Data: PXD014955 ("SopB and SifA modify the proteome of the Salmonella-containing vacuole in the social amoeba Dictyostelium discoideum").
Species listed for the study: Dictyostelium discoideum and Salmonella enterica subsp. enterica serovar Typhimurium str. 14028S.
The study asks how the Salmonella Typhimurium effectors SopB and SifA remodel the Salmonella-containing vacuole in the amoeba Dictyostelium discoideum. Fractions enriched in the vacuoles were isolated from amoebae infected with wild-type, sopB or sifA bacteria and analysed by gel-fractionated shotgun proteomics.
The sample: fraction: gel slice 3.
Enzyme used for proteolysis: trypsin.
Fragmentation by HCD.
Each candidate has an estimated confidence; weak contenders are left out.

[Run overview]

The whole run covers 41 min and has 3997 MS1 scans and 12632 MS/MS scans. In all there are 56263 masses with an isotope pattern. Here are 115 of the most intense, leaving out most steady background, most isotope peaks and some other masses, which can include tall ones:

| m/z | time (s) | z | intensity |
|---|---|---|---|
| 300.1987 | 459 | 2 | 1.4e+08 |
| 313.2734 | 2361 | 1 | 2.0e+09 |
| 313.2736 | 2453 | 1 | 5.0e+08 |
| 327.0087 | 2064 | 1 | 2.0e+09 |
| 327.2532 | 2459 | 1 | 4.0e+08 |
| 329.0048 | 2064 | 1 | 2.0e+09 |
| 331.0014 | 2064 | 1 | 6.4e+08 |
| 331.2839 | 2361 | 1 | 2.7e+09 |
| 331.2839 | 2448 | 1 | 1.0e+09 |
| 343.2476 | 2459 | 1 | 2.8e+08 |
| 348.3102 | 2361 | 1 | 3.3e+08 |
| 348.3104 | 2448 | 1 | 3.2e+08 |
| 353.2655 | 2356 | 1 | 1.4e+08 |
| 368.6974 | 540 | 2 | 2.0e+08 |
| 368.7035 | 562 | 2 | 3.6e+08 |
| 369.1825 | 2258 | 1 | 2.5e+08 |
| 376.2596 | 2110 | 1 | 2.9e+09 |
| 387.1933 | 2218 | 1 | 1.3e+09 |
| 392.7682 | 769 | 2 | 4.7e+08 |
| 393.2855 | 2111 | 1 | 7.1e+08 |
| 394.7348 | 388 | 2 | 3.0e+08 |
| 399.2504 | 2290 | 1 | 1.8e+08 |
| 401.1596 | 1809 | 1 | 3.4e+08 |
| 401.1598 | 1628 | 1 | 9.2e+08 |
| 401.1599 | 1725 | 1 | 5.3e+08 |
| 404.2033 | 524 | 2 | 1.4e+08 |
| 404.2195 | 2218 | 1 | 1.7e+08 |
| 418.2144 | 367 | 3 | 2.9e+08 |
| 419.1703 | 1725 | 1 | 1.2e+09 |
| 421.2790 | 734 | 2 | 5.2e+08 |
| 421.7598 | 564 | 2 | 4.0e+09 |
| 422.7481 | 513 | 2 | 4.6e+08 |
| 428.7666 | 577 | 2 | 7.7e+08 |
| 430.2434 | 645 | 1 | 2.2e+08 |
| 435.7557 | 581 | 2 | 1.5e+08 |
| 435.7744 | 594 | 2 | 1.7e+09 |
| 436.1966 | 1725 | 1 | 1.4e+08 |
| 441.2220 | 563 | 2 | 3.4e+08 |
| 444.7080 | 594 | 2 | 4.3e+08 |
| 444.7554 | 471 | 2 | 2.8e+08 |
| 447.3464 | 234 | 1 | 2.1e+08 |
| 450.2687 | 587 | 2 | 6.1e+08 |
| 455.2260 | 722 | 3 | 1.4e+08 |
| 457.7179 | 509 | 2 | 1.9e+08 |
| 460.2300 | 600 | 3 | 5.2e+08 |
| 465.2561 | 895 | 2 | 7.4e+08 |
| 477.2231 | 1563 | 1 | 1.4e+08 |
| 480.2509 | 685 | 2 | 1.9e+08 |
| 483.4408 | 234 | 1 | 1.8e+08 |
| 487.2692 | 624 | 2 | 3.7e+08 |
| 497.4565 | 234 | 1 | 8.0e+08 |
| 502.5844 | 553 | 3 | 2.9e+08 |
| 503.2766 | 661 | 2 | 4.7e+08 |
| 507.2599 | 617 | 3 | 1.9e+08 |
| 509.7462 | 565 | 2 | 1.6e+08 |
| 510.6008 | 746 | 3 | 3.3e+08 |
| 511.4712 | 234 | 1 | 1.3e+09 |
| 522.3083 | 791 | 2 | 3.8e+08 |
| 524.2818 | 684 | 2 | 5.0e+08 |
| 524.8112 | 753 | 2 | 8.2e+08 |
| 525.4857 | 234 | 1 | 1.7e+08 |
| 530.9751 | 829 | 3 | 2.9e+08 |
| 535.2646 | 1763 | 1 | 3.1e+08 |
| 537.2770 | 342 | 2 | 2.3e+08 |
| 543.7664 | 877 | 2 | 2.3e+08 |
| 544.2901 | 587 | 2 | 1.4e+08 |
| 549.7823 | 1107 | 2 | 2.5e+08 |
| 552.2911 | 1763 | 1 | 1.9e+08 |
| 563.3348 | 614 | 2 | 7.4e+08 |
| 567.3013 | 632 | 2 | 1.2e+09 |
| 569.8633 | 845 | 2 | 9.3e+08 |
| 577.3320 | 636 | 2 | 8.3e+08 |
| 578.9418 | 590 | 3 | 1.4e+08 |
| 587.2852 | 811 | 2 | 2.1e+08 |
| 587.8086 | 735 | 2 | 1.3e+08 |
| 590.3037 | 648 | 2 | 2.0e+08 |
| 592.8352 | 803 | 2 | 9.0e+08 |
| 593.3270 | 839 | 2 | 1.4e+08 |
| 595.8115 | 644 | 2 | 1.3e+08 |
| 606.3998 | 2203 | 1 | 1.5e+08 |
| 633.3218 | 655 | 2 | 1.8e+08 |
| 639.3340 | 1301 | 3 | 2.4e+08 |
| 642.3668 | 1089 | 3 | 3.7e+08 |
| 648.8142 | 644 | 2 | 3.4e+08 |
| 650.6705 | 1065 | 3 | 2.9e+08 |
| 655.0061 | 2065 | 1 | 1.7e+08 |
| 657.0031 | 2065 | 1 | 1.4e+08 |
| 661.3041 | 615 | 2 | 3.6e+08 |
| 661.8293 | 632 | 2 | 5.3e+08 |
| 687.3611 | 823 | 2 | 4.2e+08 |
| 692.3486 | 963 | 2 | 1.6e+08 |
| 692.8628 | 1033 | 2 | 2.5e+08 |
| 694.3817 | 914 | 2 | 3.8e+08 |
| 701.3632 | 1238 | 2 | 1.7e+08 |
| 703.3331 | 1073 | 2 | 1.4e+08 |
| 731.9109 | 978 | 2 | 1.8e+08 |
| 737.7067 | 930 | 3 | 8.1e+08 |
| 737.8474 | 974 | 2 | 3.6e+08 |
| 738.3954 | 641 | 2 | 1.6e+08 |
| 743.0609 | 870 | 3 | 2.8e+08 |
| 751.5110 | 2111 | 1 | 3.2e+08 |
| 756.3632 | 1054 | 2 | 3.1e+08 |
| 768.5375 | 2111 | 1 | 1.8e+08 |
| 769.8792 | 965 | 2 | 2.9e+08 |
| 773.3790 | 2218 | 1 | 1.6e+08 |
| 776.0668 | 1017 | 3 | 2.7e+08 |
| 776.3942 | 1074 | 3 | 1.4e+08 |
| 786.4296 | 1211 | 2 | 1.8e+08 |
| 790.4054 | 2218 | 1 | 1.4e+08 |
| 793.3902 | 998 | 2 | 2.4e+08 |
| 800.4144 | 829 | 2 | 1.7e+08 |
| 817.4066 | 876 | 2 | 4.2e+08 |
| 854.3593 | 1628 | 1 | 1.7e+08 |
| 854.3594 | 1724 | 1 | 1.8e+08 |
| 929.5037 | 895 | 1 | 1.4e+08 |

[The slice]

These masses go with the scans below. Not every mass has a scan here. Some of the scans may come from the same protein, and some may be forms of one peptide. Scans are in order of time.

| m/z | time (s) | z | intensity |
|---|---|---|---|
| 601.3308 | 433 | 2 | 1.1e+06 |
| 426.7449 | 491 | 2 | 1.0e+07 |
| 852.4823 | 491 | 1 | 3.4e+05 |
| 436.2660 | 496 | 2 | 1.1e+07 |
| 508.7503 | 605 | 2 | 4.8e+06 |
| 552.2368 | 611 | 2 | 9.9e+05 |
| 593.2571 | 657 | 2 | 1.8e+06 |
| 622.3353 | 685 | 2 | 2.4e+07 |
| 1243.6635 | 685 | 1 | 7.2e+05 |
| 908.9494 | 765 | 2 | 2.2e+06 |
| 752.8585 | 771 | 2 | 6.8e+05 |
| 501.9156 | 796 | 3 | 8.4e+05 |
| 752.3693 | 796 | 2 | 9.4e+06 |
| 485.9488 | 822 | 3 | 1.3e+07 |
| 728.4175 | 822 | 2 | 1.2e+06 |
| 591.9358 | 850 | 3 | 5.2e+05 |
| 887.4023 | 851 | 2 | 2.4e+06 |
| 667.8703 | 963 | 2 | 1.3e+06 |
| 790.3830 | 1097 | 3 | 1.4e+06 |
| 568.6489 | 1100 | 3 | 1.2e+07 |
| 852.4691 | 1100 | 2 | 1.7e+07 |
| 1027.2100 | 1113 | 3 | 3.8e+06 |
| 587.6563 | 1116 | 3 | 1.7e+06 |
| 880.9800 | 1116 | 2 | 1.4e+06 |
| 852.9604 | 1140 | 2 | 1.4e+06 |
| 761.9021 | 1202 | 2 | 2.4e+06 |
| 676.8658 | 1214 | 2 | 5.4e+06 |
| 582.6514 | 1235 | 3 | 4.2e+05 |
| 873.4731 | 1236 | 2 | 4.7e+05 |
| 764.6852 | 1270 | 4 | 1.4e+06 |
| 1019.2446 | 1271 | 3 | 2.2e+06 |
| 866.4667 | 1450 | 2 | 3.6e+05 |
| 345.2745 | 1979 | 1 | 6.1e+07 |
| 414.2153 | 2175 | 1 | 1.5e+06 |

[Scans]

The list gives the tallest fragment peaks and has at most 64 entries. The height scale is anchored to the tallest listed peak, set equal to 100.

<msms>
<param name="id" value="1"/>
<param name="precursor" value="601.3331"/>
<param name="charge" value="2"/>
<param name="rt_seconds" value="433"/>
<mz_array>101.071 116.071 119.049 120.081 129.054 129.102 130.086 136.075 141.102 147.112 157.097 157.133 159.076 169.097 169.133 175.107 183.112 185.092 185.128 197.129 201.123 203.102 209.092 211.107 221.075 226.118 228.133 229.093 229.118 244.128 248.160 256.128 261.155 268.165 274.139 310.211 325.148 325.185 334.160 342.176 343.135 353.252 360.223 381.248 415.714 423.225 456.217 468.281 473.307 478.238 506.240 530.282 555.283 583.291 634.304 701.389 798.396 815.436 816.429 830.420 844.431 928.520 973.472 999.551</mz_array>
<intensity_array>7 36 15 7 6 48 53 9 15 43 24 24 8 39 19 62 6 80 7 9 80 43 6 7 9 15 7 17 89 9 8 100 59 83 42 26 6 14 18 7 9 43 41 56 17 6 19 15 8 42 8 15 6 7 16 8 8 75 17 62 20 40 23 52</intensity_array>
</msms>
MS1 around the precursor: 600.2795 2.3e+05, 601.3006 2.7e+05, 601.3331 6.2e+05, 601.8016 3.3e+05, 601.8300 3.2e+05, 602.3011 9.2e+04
Assigned peaks:
y1 +K	147.112
y2 +N	261.155
y3 +V	360.223
y4 +I	473.307
y6 +NN	701.389
y7 +N	815.436
y8 +I	928.520
y9 +A	999.551
b2 +TT	203.102
b3 +A	274.139
y1-H2O	129.102
y1-NH3	130.086
y2-NH3	244.128
b2-H2O	185.092
b3-H2O	256.128
a2	175.107
AI-CO internal	157.133
AI internal	185.128
IN internal	228.133
NN internal	229.093
INN internal	342.176
NNN internal	343.135
INNN internal	456.217
Proposed peptide: TTAINNNIVNK
How sure: 0.99
Also possible: none found
From: Bifunctional purine synthesis protein purC/E (purC/E, Q54QE4)

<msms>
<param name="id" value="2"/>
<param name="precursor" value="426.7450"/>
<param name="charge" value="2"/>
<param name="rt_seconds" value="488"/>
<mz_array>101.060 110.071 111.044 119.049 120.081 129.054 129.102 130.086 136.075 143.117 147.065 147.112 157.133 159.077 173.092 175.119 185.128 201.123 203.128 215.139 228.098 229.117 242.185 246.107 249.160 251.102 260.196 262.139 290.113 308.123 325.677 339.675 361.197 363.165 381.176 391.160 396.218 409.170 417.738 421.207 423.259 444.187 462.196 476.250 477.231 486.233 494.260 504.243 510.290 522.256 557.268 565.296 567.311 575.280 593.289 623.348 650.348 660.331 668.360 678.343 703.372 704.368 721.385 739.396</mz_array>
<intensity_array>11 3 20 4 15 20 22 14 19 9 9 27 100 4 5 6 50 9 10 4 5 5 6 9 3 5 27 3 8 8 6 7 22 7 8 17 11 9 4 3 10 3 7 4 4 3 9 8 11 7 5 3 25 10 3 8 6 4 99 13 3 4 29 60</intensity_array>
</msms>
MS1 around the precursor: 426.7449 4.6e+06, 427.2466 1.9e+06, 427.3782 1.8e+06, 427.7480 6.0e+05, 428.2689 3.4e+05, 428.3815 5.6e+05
Assigned peaks:
y1 +K	147.112
y2 +L	260.196
y3 +Y	423.259
y4 +S	510.290
y5 +G	567.311
y6 +T	668.360
y7 +A	739.396
b2 +LA	185.128
b6	593.289
y1-H2O	129.102
y1-NH3	130.086
y2-H2O	242.185
y6-H2O	650.348
y6-H2O++	325.677
y7-H2O	721.385
y7-H2O++	361.197
b6-H2O	575.280
a2	157.133
a6	565.296
precursor-H2O++	417.738
TG internal	159.077
AT internal	173.092
TGS-H2O internal	228.098
TGS internal	246.107
SY internal	251.102
GSY-H2O internal	290.113
GSY internal	308.123
TGSY internal	409.170
GSYL internal	421.207
imm. Y	136.075
Proposed peptide: LATGSYLK
How sure: 0.99
Also possible: none found
From: Bifunctional purine synthesis protein purC/E (purC/E, Q54QE4)

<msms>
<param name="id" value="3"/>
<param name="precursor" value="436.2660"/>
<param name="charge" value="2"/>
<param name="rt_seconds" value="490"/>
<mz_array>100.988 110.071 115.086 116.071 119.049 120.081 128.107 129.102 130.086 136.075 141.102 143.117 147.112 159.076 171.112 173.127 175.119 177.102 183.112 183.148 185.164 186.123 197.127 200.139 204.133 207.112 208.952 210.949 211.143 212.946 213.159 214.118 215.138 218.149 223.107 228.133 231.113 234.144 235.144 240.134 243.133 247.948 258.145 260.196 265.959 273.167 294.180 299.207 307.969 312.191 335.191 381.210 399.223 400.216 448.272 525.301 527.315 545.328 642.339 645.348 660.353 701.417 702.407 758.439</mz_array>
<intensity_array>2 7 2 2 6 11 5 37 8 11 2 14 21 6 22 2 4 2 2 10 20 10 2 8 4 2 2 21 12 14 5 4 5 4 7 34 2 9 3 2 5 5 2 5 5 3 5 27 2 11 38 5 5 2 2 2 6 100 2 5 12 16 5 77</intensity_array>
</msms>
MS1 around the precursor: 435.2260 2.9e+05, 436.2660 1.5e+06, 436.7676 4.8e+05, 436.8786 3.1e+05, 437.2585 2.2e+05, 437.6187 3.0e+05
Assigned peaks:
y1 +K	147.112
y2 +S	234.144
y3 +T	335.191
y4 +I	448.272
y5 +P	545.328
y5++	273.167
y7 +GV	701.417
y8 +G	758.439
b2 +IG	171.112
b3 +G	228.133
y1-H2O	129.102
y1-NH3	130.086
y5-H2O	527.315
a2	143.117
a3	200.139
PI-CO internal	183.148
VP internal	197.127
PI internal	211.143
GGV internal	214.118
IT internal	215.138
PIT-H2O internal	294.180
PIT internal	312.191
PITS internal	399.223
Proposed peptide: IGGVPITSK
How sure: 0.99
Also possible: none found
From: Bifunctional purine synthesis protein purC/E (purC/E, Q54QE4)

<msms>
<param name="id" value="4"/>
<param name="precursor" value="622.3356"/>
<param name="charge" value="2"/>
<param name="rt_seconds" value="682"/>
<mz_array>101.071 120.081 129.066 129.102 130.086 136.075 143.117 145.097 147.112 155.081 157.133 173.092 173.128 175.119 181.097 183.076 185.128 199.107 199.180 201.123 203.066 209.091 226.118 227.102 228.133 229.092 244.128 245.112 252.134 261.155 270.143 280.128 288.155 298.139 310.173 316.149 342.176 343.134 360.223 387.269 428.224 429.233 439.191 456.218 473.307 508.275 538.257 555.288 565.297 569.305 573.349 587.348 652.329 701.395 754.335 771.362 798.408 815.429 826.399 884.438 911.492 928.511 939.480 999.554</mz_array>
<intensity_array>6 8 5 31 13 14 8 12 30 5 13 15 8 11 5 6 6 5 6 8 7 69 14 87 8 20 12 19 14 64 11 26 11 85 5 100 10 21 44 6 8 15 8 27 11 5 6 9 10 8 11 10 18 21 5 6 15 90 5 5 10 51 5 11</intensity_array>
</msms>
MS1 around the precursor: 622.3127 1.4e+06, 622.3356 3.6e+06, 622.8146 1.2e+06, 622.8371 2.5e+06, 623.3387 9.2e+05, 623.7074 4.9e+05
Against scan 1, the neutral mass is about 42.01 Da heavier. Recurring here: scan 1's y1, y2, y3, y4, y6, y7, y8 and y9. Moved by the same mass: that scan's b2 to 245.112, b3 to 316.149.
Assigned peaks:
y1 +K	147.112
y2 +N	261.155
y3 +V	360.223
y4 +I	473.307
y5 +N	587.348
y6 +N	701.395
y7 +N	815.429
y8 +I	928.511
y9 +A	999.554
b2 +(+42.01)-TT	245.112
b3 +A	316.149
b4 +I	429.233
b7 +NNN	771.362
b8 +I	884.438
y1-H2O	129.102
y1-NH3	130.086
y2-NH3	244.128
y7-NH3	798.408
y8-NH3	911.492
b2-H2O	227.102
b3-H2O	298.139
b7-NH3	754.335
a3	288.155
TA-CO internal	145.097
TA-H2O internal	155.081
AI-CO internal	157.133
TA internal	173.092
AI internal	185.128
IN internal	228.133
NN internal	229.092
INN internal	342.176
NNN internal	343.134
INNN internal	456.218
Proposed peptide: (+42.01)-TTAINNNIVNK
How sure: 0.99
Also possible: none found
From: Bifunctional purine synthesis protein purC/E (purC/E, Q54QE4)

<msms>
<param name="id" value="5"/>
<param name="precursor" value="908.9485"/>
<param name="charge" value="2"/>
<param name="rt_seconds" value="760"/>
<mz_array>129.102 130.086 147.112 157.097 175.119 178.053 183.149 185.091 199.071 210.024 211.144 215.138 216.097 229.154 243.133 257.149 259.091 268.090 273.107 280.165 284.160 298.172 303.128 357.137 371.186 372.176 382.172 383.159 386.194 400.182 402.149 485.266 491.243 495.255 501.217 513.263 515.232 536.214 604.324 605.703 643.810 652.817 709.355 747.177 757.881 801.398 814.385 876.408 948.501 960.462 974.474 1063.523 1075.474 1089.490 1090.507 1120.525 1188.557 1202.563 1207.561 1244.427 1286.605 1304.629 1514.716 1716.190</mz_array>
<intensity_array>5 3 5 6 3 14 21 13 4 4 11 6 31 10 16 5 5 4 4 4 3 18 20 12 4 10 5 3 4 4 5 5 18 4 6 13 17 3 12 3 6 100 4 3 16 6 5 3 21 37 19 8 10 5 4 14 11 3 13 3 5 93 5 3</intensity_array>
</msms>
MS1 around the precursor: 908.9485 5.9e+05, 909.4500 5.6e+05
Assigned peaks:
y1 +K	147.112
y4 +SQE	491.243
y5 +I	604.324
y9	948.501
y10 +N(+0.98)	1063.523
y12 +SG	1207.561
y13 +P	1304.629
y13++	652.817
y14++ +L	709.355
y15++ +P	757.881
y16++ +S	801.398
b2 +SQ	216.097
b3 +S	303.128
b4 +P	400.182
b5 +L	513.263
y1-H2O	129.102
y1-NH3	130.086
y13-H2O	1286.605
y13-H2O++	643.810
b2-NH3	199.071
b4-H2O	382.172
b4-NH3	383.159
b5-H2O	495.255
SP-CO internal	157.097
PL-CO internal	183.149
SP internal	185.091
PL internal	211.144
SPL-H2O internal	280.165
SPL internal	298.172
PSGN(+0.98) internal	357.137
Proposed peptide: SQSPLPSGN(+0.98)GSSIISQEK
How sure: 0.99
Also possible: none found
From: Bifunctional purine synthesis protein purC/E (purC/E, Q54QE4)

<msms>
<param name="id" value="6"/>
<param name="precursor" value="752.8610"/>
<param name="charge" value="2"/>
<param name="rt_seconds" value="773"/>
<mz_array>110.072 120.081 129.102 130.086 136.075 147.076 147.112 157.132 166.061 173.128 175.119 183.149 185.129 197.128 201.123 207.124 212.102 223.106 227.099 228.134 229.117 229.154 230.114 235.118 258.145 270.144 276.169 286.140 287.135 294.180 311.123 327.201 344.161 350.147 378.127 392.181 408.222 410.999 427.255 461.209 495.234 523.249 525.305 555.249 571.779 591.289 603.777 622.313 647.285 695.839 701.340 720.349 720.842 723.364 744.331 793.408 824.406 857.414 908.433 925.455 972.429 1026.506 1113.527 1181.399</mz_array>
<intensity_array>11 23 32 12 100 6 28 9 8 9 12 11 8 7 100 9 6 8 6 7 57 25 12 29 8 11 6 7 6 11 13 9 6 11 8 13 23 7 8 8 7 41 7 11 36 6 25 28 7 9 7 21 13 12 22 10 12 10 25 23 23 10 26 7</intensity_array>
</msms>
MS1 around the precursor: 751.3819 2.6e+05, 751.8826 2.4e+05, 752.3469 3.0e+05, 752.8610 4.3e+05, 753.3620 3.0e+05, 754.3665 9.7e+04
Assigned peaks:
y1 +K	147.112
y2 +F	294.180
y3 +N	408.222
y4 +N(+0.98)	523.249
y5 +V	622.313
y6 +T	723.364
y7 +T	824.406
y8 +T	925.455
y9 +T	1026.506
y10 +S	1113.527
b2 +DI	229.117
b3 +Y	392.181
y1-H2O	129.102
y1-NH3	130.086
y2-H2O	276.169
y8-NH3	908.433
a2	201.123
imm. F	120.081
imm. Y	136.075
Proposed peptide: DIYSTTTTVN(+0.98)NFK
How sure: 0.95
Also possible: none found
From: Bifunctional purine synthesis protein purC/E (purC/E, Q54QE4)

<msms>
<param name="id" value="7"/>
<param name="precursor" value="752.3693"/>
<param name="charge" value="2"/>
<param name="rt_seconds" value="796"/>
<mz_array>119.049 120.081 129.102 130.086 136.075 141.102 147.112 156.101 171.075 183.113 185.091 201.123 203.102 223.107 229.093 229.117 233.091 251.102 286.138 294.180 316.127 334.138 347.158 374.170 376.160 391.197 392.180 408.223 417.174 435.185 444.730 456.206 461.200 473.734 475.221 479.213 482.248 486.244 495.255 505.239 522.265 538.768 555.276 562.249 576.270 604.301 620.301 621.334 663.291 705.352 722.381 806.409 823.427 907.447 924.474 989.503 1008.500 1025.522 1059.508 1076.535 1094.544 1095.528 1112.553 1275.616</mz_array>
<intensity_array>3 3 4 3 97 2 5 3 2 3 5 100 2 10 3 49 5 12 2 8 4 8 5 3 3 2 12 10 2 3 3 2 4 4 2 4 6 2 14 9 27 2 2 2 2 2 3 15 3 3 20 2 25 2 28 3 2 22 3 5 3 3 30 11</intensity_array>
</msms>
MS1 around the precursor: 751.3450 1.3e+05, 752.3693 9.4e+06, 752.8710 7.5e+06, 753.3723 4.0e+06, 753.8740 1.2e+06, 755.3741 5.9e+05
Relative to scan 6, the neutral mass is about 0.98 Da lighter. Shared peaks include scan 6's b2, b3, y1, y2 and y3. Shifted by that mass: that scan's y4 to 522.265, y5 to 621.334, y6 to 722.381, y7 to 823.427, y8 to 924.474.
Assigned peaks:
y1 +K	147.112
y2 +F	294.180
y3 +N	408.223
y4 +N	522.265
y5 +V	621.334
y6 +T	722.381
y7 +T	823.427
y8 +T	924.474
y9 +T	1025.522
y10 +S	1112.553
y11 +Y	1275.616
b2 +DI	229.117
b3 +Y	392.180
b4 +S	479.213
y1-H2O	129.102
y1-NH3	130.086
y3-NH3	391.197
y4-NH3	505.239
y5-NH3	604.301
y6-NH3	705.352
y8-NH3	907.447
y9-NH3	1008.500
y10-H2O	1094.544
y10-NH3	1095.528
b3-H2O	374.170
b4-H2O	461.200
b5-H2O	562.249
b6-H2O	663.291
a2	201.123
TT-H2O internal	185.091
TT internal	203.102
YS-CO internal	223.107
NN internal	229.093
YS-H2O internal	233.091
YS internal	251.102
NNF internal	376.160
imm. F	120.081
imm. Y	136.075
Proposed peptide: DIYSTTTTVNNFK
How sure: 0.99
Also possible: none found
From: Bifunctional purine synthesis protein purC/E (purC/E, Q54QE4)

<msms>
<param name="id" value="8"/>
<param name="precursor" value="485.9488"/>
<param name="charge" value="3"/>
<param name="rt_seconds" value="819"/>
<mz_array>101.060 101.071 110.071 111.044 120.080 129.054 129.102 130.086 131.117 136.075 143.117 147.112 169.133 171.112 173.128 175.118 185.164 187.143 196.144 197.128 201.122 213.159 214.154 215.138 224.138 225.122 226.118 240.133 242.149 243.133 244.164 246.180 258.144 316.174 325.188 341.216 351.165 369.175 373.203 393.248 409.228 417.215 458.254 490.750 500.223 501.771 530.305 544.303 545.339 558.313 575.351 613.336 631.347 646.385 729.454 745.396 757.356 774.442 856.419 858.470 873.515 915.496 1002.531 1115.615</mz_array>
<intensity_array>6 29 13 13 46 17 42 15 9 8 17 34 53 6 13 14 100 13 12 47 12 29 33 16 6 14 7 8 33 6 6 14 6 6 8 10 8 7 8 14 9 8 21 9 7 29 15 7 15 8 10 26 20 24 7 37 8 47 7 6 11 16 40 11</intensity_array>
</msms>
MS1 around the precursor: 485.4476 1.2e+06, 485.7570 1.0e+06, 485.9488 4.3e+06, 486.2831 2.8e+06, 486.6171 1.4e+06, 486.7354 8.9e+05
Assigned peaks:
y1 +K	147.112
y2 +V	246.180
y3 +F	393.248
y3++	197.128
y4 +H	530.305
y5 +T	631.347
y6 +N	745.396
y6++	373.203
y8 +GI	915.496
y8++	458.254
y9 +S	1002.531
y9++	501.771
y10 +L	1115.615
y10++	558.313
b2 +VL	213.159
b3 +Q	341.216
y1-H2O	129.102
y1-NH3	130.086
a2	185.164
GI-CO internal	143.117
GI internal	171.112
LS-CO internal	173.128
LS internal	201.122
LQ-CO internal	214.154
LSG-H2O internal	240.133
LQ internal	242.149
LSG internal	258.144
NTHF internal	500.223
imm. Q	101.071
imm. H	110.071
imm. F	120.080
Proposed peptide: VLQLSGINTHFVK
How sure: 0.99
Also possible: none found
From: Bifunctional purine synthesis protein purC/E (purC/E, Q54QE4)

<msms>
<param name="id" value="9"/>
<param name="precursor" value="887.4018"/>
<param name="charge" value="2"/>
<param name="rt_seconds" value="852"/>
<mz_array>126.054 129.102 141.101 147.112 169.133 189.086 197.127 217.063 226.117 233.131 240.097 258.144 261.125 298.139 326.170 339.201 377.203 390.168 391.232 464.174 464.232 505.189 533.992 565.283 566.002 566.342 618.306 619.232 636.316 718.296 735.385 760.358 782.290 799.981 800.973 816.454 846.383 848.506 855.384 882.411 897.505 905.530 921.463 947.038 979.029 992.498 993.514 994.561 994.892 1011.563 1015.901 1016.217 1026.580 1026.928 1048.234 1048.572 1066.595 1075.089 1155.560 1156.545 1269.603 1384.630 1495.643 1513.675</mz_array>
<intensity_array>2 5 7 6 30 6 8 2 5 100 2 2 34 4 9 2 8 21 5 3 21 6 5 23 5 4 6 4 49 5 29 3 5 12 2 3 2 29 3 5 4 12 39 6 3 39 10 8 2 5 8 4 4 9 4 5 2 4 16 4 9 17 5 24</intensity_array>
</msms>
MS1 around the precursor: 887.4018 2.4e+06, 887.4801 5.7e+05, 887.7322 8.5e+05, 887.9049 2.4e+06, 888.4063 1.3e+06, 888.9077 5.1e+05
Assigned peaks:
y1 +K	147.112
y3 +TE	377.203
y4 +S	464.232
y5 +T	565.283
y6 +A	636.316
y7 +V	735.385
y8 +W	921.463
y9 +A	992.498
y10 +Y	1155.560
y11 +N	1269.603
y12 +D	1384.630
y13 +E	1513.675
b2 +M(+15.99)I	261.125
b3 +E	390.168
b4 +D	505.189
b5 +N	619.232
b6 +Y	782.290
y1-H2O	129.102
y2-H2O	258.144
y6-H2O	618.306
b2-CH4SO	197.127
b3-CH4SO	326.170
b6-CH4SO	718.296
a2	233.131
TS internal	189.086
DNYA internal	464.174
Proposed peptide: M(+15.99)IEDNYAWVATSTEK
How sure: 0.99
Also possible: none found
From: Bifunctional purine synthesis protein purC/E (purC/E, Q54QE4)

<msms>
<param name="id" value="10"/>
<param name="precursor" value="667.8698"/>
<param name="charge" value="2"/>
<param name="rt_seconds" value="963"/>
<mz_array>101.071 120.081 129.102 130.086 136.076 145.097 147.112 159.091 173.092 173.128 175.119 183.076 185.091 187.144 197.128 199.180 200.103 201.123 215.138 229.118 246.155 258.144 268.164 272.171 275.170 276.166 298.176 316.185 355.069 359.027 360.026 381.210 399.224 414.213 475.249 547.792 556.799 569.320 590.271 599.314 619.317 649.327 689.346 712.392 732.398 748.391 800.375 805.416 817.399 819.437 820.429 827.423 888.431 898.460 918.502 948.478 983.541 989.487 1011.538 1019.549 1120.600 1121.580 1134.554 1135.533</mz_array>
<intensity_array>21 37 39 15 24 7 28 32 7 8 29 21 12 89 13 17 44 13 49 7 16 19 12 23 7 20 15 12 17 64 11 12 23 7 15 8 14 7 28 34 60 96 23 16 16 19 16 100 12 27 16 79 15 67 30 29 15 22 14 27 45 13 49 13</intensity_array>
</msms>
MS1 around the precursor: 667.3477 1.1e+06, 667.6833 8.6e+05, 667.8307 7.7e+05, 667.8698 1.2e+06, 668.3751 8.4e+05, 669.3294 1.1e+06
Assigned peaks:
y1 +R	175.119
y2 +T	276.166
y5 +PFE	649.327
y6 +V	748.391
y7 +G	805.416
y8 +L	918.502
y9 +T	1019.549
y10 +T	1120.600
b2 +TL	215.138
b3 +T	316.185
b2-H2O	197.128
b3-H2O	298.176
b4-H2O	399.224
a2	187.144
imm. F	120.081
Proposed peptide: TLTTLGVPFETR
How sure: 0.99
Also possible: none found
From: Bifunctional purine synthesis protein purC/E (purC/E, Q54QE4)

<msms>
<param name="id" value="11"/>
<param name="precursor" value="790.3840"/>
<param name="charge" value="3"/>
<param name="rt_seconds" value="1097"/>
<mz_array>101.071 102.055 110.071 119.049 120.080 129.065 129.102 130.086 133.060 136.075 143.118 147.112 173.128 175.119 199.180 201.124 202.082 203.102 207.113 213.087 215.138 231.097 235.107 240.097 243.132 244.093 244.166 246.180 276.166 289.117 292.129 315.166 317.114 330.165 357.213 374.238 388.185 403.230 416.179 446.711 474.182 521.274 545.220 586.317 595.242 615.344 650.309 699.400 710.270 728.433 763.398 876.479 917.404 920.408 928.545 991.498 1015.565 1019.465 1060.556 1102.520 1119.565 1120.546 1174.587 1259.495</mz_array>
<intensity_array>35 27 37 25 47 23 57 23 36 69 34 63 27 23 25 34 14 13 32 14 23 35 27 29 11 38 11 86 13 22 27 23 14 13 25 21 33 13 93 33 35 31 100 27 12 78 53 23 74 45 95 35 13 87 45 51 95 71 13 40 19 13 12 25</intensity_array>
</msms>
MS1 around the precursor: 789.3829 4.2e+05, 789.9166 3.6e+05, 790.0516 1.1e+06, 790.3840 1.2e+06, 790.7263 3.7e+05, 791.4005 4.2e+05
Assigned peaks:
y1 +K	147.112
y3 +NL	374.238
y4 +M(+15.99)	521.274
y5 +E	650.309
y6 +L	763.398
y7 +I	876.479
y8 +D	991.498
y9 +Q	1119.565
b5	595.242
b6 +D	710.270
b8 +PL	920.408
b9 +V	1019.465
y1-H2O	129.102
y1-NH3	130.086
y3-NH3	357.213
y5-CH4SO	586.317
y6-CH4SO	699.400
b5-H2O++	289.117
b10-H2O	1102.520
VTE internal	330.165
TEQD internal	474.182
imm. Q	101.071
imm. E	102.055
imm. H	110.071
Proposed peptide: DDVQHDPLVTEQDILEM(+15.99)NLK selected as M+1
How sure: 0.99
Also possible: none found
From: Bifunctional purine synthesis protein purC/E (purC/E, Q54QE4)

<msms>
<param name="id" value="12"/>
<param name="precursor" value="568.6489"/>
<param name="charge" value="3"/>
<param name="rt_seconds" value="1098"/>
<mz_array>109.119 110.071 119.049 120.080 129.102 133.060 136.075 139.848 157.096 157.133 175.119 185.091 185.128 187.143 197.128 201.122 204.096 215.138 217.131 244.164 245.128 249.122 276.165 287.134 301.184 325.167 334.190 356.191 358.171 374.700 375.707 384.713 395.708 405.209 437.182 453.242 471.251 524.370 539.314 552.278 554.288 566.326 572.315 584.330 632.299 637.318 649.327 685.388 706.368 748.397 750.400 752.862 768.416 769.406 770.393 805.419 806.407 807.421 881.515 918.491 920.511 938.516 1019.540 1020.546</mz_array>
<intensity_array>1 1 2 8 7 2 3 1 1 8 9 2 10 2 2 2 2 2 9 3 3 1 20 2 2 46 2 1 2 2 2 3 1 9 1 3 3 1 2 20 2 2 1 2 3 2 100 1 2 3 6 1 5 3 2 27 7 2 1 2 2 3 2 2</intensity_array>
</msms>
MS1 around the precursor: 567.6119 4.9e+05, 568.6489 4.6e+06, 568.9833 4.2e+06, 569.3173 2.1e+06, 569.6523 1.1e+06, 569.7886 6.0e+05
Compared with scan 10, the neutral mass is about 369.20 Da heavier. Shared peaks include that scan's y1, y2, y5, y6, y7, y8 and y9. Moved by the same mass: scan 10's b2 to 584.330 (b6 here), b3 to 685.388 (b7 here).
Assigned peaks:
y1 +R	175.119
y2 +T	276.165
y3 +E	405.209
y4 +F	552.278
y5 +P	649.327
y5++	325.167
y6 +V	748.397
y6++	374.700
y7 +G	805.419
y8 +L	918.491
y9 +T	1019.540
b2 +LA	185.128
b5 +ANT	471.251
b6 +L	584.330
b7 +T	685.388
y5-NH3	632.299
b5-H2O	453.242
b6-H2O	566.326
b8-H2O	768.416
b8-NH3	769.406
b9-H2O	881.515
b10-H2O	938.516
a2	157.133
GV-CO internal	129.102
GV internal	157.096
TL-CO internal	187.143
VP internal	197.128
TL internal	215.138
PF-CO internal	217.131
PF internal	245.128
ANT internal	287.134
AANT internal	358.171
imm. F	120.080
y9 isotope	1020.546
Proposed peptide: LAANTLTTLGVPFETR
How sure: 0.99
Also possible: none found
From: Bifunctional purine synthesis protein purC/E (purC/E, Q54QE4)

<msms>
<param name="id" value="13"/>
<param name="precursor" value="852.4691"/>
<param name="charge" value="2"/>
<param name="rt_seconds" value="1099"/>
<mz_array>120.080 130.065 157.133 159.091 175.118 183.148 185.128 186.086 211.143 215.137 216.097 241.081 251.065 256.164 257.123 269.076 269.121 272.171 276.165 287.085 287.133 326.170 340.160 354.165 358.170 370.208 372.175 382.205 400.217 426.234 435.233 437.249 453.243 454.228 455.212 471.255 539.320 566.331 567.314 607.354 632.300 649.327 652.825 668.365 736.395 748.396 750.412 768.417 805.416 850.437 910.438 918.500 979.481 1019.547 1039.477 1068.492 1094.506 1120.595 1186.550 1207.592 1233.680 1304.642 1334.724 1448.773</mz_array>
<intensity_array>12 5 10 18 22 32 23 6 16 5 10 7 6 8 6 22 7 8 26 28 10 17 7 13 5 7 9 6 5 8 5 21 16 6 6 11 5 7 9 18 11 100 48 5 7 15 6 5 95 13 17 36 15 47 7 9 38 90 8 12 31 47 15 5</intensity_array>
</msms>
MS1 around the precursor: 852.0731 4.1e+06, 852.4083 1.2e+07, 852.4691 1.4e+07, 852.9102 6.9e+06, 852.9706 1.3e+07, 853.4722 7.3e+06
The same neutral mass as scan 12, at another charge and at about the same time. The peaks in common include that scan's b5, y1, y2, y5, y6, y7, y8 and y9.
Assigned peaks:
y1 +R	175.118
y2 +T	276.165
y5 +PFE	649.327
y6 +V	748.396
y7 +G	805.416
y8 +L	918.500
y9 +T	1019.547
y10 +T	1120.595
y11 +L	1233.680
y12 +T	1334.724
y13 +N	1448.773
b2 +LA	185.128
b3 +A	256.164
b4 +N	370.208
b5 +T	471.255
y5-NH3	632.300
b5-H2O	453.243
b5-NH3	454.228
b6-H2O	566.331
b6-NH3	567.314
b7-NH3	668.365
b8-H2O	768.417
a2	157.133
AN internal	186.086
TL internal	215.137
NT internal	216.097
AAN internal	257.123
ANT-H2O internal	269.121
ANT internal	287.133
AANT internal	358.170
ANTL internal	400.217
imm. F	120.080
Proposed peptide: LAANTLTTLGVPFETR
How sure: 0.99
Also possible: none found
From: Bifunctional purine synthesis protein purC/E (purC/E, Q54QE4)

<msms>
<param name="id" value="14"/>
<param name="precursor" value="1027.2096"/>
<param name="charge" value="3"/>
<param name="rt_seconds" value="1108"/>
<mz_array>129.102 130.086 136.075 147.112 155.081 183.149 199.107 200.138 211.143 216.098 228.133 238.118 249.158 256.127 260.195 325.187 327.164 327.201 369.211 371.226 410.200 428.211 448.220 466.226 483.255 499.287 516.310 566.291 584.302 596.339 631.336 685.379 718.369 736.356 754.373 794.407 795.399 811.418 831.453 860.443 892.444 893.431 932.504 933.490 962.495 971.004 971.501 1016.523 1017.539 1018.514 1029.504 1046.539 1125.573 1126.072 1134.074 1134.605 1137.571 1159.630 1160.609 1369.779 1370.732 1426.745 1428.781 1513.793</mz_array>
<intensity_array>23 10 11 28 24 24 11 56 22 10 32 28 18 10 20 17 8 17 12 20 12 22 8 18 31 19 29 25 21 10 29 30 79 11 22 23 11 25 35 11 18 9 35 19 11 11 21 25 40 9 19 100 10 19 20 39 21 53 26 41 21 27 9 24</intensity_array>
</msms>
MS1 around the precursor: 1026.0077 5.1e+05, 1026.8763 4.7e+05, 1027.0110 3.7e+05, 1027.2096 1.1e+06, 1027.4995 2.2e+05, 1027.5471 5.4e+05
Assigned peaks:
y1 +K	147.112
y2 +L	260.195
y4 +QQ	516.310
y5 +D	631.336
y6 +S	718.369
y7 +L	831.453
y8 +T	932.504
y9 +N	1046.539
y10 +L	1159.630
y12 +PL	1369.779
y12++	685.379
y14 +SG	1513.793
y18++	971.004
y22++	1134.074
b2 +NL	228.133
b3 +P	325.187
b5 +SA	483.255
b6 +L	596.339
b8 +NT	811.418
b12	1137.571
y1-H2O	129.102
y1-NH3	130.086
y3-NH3	371.226
y4-NH3	499.287
y9-NH3	1029.504
y18-NH3++	962.495
y22-NH3++	1125.573
b5-NH3	466.226
b8-NH3	794.407
b11-H2O	1018.514
a2	200.138
PG internal	155.081
LP-CO internal	183.149
TP internal	199.107
LP internal	211.143
NT internal	216.098
PSA-H2O internal	238.118
PSA internal	256.127
TPGA internal	327.164
LPSA internal	369.211
PTTQ internal	428.211
PSALNT internal	584.302
y18++ isotope	971.501
y22-NH3++ isotope	1126.072
Proposed peptide: NLPSALNTPGATPTTQSGPLLNTLSDQQLK selected as M+2
How sure: 0.99
Also possible: none found
From: Bifunctional purine synthesis protein purC/E (purC/E, Q54QE4)

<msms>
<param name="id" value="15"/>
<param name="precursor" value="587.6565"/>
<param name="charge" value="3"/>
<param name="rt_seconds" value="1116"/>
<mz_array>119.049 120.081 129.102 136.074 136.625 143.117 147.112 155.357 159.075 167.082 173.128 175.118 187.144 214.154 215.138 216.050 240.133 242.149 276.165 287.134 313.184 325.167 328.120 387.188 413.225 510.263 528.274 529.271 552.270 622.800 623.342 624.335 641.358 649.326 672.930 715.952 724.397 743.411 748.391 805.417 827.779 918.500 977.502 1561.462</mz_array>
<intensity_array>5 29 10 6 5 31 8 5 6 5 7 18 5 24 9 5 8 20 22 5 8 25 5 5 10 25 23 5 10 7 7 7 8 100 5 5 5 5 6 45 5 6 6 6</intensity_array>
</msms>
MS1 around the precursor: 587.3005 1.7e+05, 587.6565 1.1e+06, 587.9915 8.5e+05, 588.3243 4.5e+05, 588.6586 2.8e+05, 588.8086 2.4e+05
Relative to scan 12, this peptide measures about 57.02 Da heavier. Recurring here: that scan's y1, y2, y4, y5, y5++, y6, y7 and y8. Shifted by that mass: that scan's b2 to 242.149, b5 to 528.274, b6 to 641.358.
Assigned peaks:
y1 +R	175.118
y2 +T	276.165
y4 +FE	552.270
y5 +P	649.326
y5++	325.167
y6 +V	748.391
y7 +G	805.417
y8 +L	918.500
b2 +(+57.02)-LA	242.149
b3 +A	313.184
b5 +NT	528.274
b6 +L	641.358
b5-H2O	510.263
b6-H2O	623.342
b6-NH3	624.335
b7-H2O	724.397
a1	143.117
a2	214.154
TL-CO internal	187.144
TL internal	215.138
ANT internal	287.134
imm. F	120.081
Proposed peptide: (+57.02)-LAANTLTTLGVPFETR
How sure: 0.70
Also possible: none found
From: Bifunctional purine synthesis protein purC/E (purC/E, Q54QE4), if the peptide is right

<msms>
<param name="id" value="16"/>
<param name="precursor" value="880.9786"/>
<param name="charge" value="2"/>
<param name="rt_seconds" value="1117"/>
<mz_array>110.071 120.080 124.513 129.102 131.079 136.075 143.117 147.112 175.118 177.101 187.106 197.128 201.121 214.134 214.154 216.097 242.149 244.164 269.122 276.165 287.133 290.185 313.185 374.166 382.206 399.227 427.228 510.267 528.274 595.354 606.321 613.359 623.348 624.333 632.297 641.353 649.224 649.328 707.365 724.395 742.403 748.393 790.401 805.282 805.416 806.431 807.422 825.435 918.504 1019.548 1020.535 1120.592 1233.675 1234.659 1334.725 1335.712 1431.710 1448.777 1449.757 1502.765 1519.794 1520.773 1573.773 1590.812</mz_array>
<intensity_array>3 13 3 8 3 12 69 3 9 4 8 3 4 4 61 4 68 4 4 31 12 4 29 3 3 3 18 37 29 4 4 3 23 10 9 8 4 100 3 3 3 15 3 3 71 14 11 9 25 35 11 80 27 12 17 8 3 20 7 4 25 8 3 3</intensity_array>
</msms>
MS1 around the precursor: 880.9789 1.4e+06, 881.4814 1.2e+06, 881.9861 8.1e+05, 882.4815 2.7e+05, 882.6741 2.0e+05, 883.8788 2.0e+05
Relative to scan 12, this peptide measures about 57.02 Da heavier. Recurring here: that scan's y1, y2, y5, y6, y7, y8 and y9. Shifted by that mass: that scan's b2 to 242.149, b5 to 528.274, b6 to 641.353, b7 to 742.403.
Assigned peaks:
y1 +R	175.118
y2 +T	276.165
y5 +PFE	649.328
y6 +V	748.393
y7 +G	805.416
y8 +L	918.504
y9 +T	1019.548
y10 +T	1120.592
y11 +L	1233.675
y12 +T	1334.725
y13 +N	1448.777
y14 +A	1519.794
b2 +(+57.02)-LA	242.149
b3 +A	313.185
b4 +N	427.228
b5 +T	528.274
b6 +L	641.353
b7 +T	742.403
y5-NH3	632.297
y14-NH3	1502.765
b5-H2O	510.267
b6-H2O	623.348
b6-NH3	624.333
b7-H2O	724.395
b8-H2O	825.435
a1	143.117
a2	214.154
VP internal	197.128
NT internal	216.097
ANT-H2O internal	269.122
ANT internal	287.133
PFE internal	374.166
imm. F	120.080
Proposed peptide: (+57.02)-LAANTLTTLGVPFETR
How sure: 0.65
Also possible: none found
From: Bifunctional purine synthesis protein purC/E (purC/E, Q54QE4), if the peptide is right

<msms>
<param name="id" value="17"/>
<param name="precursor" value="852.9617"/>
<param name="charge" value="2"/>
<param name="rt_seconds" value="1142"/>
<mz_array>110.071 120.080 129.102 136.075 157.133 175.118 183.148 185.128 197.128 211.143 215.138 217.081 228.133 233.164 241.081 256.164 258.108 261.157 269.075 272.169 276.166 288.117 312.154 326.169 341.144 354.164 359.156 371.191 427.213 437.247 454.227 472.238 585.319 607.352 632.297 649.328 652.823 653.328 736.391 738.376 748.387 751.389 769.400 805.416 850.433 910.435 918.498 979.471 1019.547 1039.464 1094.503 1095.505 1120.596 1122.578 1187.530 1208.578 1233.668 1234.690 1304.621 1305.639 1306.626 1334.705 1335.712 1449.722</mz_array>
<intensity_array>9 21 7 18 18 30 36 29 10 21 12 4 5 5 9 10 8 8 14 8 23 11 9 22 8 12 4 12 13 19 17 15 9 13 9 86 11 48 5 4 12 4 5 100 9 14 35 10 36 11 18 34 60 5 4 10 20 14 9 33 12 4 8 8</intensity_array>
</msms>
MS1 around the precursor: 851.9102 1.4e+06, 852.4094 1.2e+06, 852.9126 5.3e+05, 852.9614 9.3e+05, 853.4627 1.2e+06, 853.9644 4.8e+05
Relative to scan 12, the neutral mass is about 0.98 Da heavier. The peaks in common include that scan's b2, y1, y2, y5, y7, y8 and y9. Moved by the same mass: that scan's b5 to 472.238, b6 to 585.319.
Assigned peaks:
y1 +R	175.118
y2 +T	276.166
y5 +PFE	649.328
y7 +GV	805.416
y8 +L	918.498
y9 +T	1019.547
y10 +T	1120.596
y11 +L	1233.668
b2 +LA	185.128
b3 +A	256.164
b4 +N(+0.98)	371.191
b5 +T	472.238
b6 +L	585.319
y5-NH3	632.297
b4-NH3	354.164
b5-H2O	454.227
b8-H2O	769.400
a2	157.133
VP internal	197.128
TL internal	215.138
N(+0.98)T internal	217.081
AAN(+0.98) internal	258.108
AN(+0.98)T internal	288.117
AAN(+0.98)T internal	359.156
imm. F	120.080
Proposed peptide: LAAN(+0.98)TLTTLGVPFETR
How sure: 0.99
Also possible: none found
From: Bifunctional purine synthesis protein purC/E (purC/E, Q54QE4)

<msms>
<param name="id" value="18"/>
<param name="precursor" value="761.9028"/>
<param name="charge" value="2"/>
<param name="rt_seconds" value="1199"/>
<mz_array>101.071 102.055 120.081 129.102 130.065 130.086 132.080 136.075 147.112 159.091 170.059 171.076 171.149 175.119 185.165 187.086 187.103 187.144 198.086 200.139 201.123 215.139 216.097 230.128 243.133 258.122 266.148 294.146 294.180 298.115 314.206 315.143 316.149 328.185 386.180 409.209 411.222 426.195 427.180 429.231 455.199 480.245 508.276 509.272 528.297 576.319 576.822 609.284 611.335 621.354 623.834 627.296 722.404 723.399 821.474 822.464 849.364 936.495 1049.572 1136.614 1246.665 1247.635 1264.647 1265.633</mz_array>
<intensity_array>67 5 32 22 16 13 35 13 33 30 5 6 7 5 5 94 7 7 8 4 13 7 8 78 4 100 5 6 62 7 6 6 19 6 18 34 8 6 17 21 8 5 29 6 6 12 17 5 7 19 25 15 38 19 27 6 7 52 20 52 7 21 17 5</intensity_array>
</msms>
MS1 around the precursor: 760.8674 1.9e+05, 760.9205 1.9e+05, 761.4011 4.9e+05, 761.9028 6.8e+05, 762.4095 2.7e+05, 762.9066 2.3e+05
Assigned peaks:
y1 +K	147.112
y2 +F	294.180
y3 +D	409.209
y4 +V	508.276
y5 +L	621.354
y6 +T	722.404
y7 +V	821.474
y8 +D	936.495
y10 +SL	1136.614
b2 +AW	258.122
b3 +Q	386.180
y1-H2O	129.102
y1-NH3	130.086
y11-H2O	1246.665
y11-NH3	1247.635
y11-H2O++	623.834
b4-H2O	455.199
a2	230.128
TL-CO internal	187.144
QS-H2O internal	198.086
SL internal	201.123
TL internal	215.139
QS internal	216.097
VTL internal	314.206
WQ internal	315.143
SLD internal	316.149
LDV internal	328.185
LDVT internal	429.231
imm. Q	101.071
imm. F	120.081
imm. W	159.091
Proposed peptide: AWQSLDVTLVDFK selected as M+1
How sure: 0.99
Also possible: none found
From: Bifunctional purine synthesis protein purC/E (purC/E, Q54QE4)

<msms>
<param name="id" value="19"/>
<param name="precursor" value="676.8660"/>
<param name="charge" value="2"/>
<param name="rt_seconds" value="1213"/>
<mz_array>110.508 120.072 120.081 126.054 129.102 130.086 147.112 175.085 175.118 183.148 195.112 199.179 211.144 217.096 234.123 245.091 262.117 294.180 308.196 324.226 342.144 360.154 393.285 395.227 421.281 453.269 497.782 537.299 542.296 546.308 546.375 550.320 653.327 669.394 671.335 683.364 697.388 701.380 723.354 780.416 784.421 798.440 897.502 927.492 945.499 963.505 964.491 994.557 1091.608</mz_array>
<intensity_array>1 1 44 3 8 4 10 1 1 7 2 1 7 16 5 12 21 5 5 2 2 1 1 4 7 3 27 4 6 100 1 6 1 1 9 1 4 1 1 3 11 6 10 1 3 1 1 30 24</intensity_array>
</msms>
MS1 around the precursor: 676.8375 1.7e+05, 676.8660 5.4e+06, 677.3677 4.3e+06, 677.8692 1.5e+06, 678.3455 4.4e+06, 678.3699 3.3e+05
Assigned peaks:
y1 +K	147.112
y2 +F	294.180
y3 +T	395.227
y4 +F	542.296
y5 +E	671.335
y6 +I	784.421
y7 +L	897.502
y8 +P	994.557
y8++	497.782
y9 +P	1091.608
y9++	546.308
b2 +FN	262.117
y1-H2O	129.102
y1-NH3	130.086
y5-H2O	653.327
y9-H2O++	537.299
b2-NH3	245.091
b3-NH3	342.144
a2	234.123
PL-CO internal	183.148
PP internal	195.112
PL internal	211.144
PPL internal	308.196
PLI internal	324.226
PPLI internal	421.281
PLIE internal	453.269
PPLIE internal	550.320
PPLIEF internal	697.388
PLIEFT internal	701.380
imm. F	120.081
Proposed peptide: FNPPLIEFTFK
How sure: 0.99
Also possible: none found
From: Bifunctional purine synthesis protein purC/E (purC/E, Q54QE4)

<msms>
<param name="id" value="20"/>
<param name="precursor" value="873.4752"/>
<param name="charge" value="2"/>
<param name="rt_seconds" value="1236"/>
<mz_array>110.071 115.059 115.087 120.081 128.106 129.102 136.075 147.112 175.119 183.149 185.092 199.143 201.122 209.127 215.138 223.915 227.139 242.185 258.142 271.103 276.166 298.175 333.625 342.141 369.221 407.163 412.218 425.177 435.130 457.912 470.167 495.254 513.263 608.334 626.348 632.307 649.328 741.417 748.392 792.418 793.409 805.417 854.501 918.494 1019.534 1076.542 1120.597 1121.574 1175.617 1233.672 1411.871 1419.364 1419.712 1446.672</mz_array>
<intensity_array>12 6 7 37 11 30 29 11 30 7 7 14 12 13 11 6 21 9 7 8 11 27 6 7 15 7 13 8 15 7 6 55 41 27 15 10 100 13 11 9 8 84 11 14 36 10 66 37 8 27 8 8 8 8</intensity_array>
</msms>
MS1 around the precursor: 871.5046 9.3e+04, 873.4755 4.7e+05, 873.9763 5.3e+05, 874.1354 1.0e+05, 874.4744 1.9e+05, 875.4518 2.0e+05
Compared with scan 12, the neutral mass is about 42.01 Da heavier. Shared peaks include scan 12's y1, y2, y5, y6, y7, y8 and y9. Moved by the same mass: scan 12's b2 to 227.139, b5 to 513.263, b6 to 626.348.
Assigned peaks:
y1 +R	175.119
y2 +T	276.166
y5 +PFE	649.328
y6 +V	748.392
y7 +G	805.417
y8 +L	918.494
y9 +T	1019.534
y10 +T	1120.597
y11 +L	1233.672
b2 +(+42.01)-LA	227.139
b3 +A	298.175
b4 +N	412.218
b5 +T	513.263
b6 +L	626.348
y5-NH3	632.307
b2-H2O	209.127
b5-H2O	495.254
b6-H2O	608.334
a1	128.106
a2	199.143
TL internal	215.138
imm. F	120.081
Proposed peptide: (+42.01)-LAANTLTTLGVPFETR
How sure: 0.90
Also possible: none found
From: Bifunctional purine synthesis protein purC/E (purC/E, Q54QE4)

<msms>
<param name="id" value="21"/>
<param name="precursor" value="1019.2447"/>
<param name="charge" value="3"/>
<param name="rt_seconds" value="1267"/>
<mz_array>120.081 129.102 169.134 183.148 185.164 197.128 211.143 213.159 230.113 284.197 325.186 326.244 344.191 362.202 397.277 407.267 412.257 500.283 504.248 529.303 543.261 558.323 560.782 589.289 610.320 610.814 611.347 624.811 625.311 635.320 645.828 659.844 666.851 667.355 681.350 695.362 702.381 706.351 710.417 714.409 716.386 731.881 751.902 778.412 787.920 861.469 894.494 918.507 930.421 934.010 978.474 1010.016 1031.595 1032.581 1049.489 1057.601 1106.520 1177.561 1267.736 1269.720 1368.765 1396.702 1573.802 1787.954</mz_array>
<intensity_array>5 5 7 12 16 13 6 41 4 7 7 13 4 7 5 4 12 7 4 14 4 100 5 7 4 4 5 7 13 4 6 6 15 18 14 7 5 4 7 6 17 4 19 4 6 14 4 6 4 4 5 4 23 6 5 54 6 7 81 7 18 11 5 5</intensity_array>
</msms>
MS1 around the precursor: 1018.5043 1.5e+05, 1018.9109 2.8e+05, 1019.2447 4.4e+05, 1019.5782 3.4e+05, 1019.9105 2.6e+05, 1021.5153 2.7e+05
Assigned peaks:
y3 +QSK	362.202
y5 +PV	558.323
y7 +GV	714.409
y8 +F	861.469
y10 +PV	1057.601
y10++	529.303
y12 +PL	1267.736
y13 +T	1368.765
b2 +IV	213.159
b3 +I	326.244
b4 +A	397.277
b9	710.417
b11 +AH	918.507
b12 +L	1031.595
b15++ +PGM(+15.99)	666.851
b16++ +V	716.386
b17++ +A	751.902
b20 +ALT	1787.954
b20++	894.494
y1-H2O	129.102
y3-H2O	344.191
b18-H2O++	778.412
b21-H2O++	934.010
a2	185.164
PV-CO internal	169.134
LP-CO internal	183.148
PV internal	197.128
LP internal	211.143
VIA internal	284.197
PVQ internal	325.186
PLPV internal	407.267
PVFGV internal	500.283
PGM(+15.99)VAA internal	543.261
imm. F	120.081
b15++ isotope	667.355
Proposed peptide: IVIAGAGGAAHLPGM(+15.99)VAALTPLPVFGVPVQSK selected as M+1
How sure: 0.98
Also possible: none found
From: Bifunctional purine synthesis protein purC/E (purC/E, Q54QE4)

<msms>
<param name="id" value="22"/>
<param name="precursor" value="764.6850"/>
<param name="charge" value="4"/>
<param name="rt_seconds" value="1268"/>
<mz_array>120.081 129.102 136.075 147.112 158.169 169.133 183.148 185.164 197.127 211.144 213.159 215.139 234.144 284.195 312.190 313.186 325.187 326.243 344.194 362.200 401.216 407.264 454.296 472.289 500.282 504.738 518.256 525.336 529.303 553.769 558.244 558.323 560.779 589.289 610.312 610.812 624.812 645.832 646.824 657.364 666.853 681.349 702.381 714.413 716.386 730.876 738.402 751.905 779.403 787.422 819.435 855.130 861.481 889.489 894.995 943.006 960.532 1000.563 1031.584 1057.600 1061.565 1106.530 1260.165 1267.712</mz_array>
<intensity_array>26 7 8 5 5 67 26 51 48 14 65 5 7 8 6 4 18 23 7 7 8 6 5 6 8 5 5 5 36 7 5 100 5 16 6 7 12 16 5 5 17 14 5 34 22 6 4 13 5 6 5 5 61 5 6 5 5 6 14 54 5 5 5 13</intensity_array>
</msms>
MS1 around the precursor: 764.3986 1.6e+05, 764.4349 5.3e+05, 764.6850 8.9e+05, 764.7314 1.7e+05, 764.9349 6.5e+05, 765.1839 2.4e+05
Assigned peaks:
y1 +K	147.112
y2 +S	234.144
y3 +Q	362.200
y5 +PV	558.323
y7 +GV	714.413
y8 +F	861.481
y9 +V	960.532
y10 +P	1057.600
y10++	529.303
y12 +PL	1267.712
b2 +IV	213.159
b3 +I	326.243
b5 +AG	454.296
b6 +A	525.336
b12	1031.584
b15++ +PGM(+15.99)	666.853
b16++ +V	716.386
b17++ +A	751.905
b18++ +A	787.422
b21++ +LTP	943.006
y1-H2O	129.102
y3-H2O	344.194
a2	185.164
PV-CO internal	169.133
LP-CO internal	183.148
PV internal	197.127
LP internal	211.144
LT internal	215.139
VIA internal	284.195
LTP internal	312.190
IAGA internal	313.186
PVQ internal	325.187
PVFG internal	401.216
PLPV internal	407.264
PVFGV internal	500.282
imm. F	120.081
Proposed peptide: IVIAGAGGAAHLPGM(+15.99)VAALTPLPVFGVPVQSK selected as M+1
How sure: 0.98
Also possible: none found
From: Bifunctional purine synthesis protein purC/E (purC/E, Q54QE4)

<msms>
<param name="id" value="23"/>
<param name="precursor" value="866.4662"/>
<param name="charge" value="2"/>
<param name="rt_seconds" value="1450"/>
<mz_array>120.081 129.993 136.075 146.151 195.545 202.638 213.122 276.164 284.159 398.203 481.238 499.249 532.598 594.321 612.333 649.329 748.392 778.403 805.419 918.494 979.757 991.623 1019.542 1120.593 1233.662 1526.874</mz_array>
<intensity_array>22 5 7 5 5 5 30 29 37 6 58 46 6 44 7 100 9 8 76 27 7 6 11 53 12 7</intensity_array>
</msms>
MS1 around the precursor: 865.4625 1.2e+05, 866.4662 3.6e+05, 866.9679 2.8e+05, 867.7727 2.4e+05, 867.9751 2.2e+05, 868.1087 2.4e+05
Against scan 12, the neutral mass is about 27.99 Da heavier. The peaks in common include scan 12's y2, y5, y6, y7, y8 and y9. Shifted by that mass: that scan's b2 to 213.122, b5 to 499.249, b6 to 612.333.
Assigned peaks:
y2 +TR	276.164
y5 +PFE	649.329
y6 +V	748.392
y7 +G	805.419
y8 +L	918.494
y9 +T	1019.542
y10 +T	1120.593
y11 +L	1233.662
b2 +(+27.99)-LA	213.122
b3 +A	284.159
b4 +N	398.203
b5 +T	499.249
b6 +L	612.333
b5-H2O	481.238
b6-H2O	594.321
imm. F	120.081
Proposed peptide: (+27.99)-LAANTLTTLGVPFETR
How sure: 0.90
Also possible: none found
From: Bifunctional purine synthesis protein purC/E (purC/E, Q54QE4)

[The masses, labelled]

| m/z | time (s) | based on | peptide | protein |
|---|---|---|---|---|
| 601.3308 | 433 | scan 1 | TTAINNNIVNK | purC/E |
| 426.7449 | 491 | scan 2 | LATGSYLK | purC/E |
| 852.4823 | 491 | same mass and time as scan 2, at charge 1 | LATGSYLK | purC/E |
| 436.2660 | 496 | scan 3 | IGGVPITSK | purC/E |
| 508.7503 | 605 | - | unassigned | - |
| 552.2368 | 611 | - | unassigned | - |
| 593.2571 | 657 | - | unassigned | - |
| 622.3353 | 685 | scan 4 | (+42.01)-TTAINNNIVNK | purC/E |
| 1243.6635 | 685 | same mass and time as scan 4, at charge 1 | (+42.01)-TTAINNNIVNK | purC/E |
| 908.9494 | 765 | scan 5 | SQSPLPSGN(+0.98)GSSIISQEK | purC/E |
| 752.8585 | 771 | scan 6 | DIYSTTTTVN(+0.98)NFK | purC/E |
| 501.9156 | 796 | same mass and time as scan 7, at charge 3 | DIYSTTTTVNNFK | purC/E |
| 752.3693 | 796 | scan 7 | DIYSTTTTVNNFK | purC/E |
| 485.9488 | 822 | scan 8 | VLQLSGINTHFVK | purC/E |
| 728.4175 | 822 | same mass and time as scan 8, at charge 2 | VLQLSGINTHFVK | purC/E |
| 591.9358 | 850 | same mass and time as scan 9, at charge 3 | M(+15.99)IEDNYAWVATSTEK | purC/E |
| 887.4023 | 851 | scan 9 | M(+15.99)IEDNYAWVATSTEK | purC/E |
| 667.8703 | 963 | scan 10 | TLTTLGVPFETR | purC/E |
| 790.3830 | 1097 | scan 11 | DDVQHDPLVTEQDILEM(+15.99)NLK selected as M+1 | purC/E |
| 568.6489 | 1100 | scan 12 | LAANTLTTLGVPFETR | purC/E |
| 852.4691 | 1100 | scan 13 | LAANTLTTLGVPFETR | purC/E |
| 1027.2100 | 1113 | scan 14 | NLPSALNTPGATPTTQSGPLLNTLSDQQLK selected as M+2 | purC/E |
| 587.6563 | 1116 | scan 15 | (+57.02)-LAANTLTTLGVPFETR (uncertain) | purC/E, if the peptide is right |
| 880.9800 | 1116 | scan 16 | (+57.02)-LAANTLTTLGVPFETR (uncertain) | purC/E, if the peptide is right |
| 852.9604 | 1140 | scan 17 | LAAN(+0.98)TLTTLGVPFETR | purC/E |
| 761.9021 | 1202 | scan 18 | AWQSLDVTLVDFK selected as M+1 | purC/E |
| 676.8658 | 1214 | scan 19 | FNPPLIEFTFK | purC/E |
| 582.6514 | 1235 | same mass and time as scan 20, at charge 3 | (+42.01)-LAANTLTTLGVPFETR | purC/E |
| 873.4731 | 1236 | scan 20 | (+42.01)-LAANTLTTLGVPFETR | purC/E |
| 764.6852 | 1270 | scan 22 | IVIAGAGGAAHLPGM(+15.99)VAALTPLPVFGVPVQSK selected as M+1 | purC/E |
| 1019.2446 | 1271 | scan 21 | IVIAGAGGAAHLPGM(+15.99)VAALTPLPVFGVPVQSK selected as M+1 | purC/E |
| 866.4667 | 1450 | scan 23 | (+27.99)-LAANTLTTLGVPFETR | purC/E |
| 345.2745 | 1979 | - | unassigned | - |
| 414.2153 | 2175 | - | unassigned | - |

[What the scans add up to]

- Scans 1, 2, 3, 4, 5, 6, 7, 8, 9, 10, 11, 12, 13, 14, 17, 18, 19, 20, 21, 22 and 23: 14 peptides of Bifunctional purine synthesis protein purC/E (purC/E, Q54QE4). These scans cover residues 2-12, 63-88, 112-119, 130-169, 188-200, 241-285, 381-396, 421-452 and 591-608 of its 997 residues. Scans 15 and 16 may belong here too.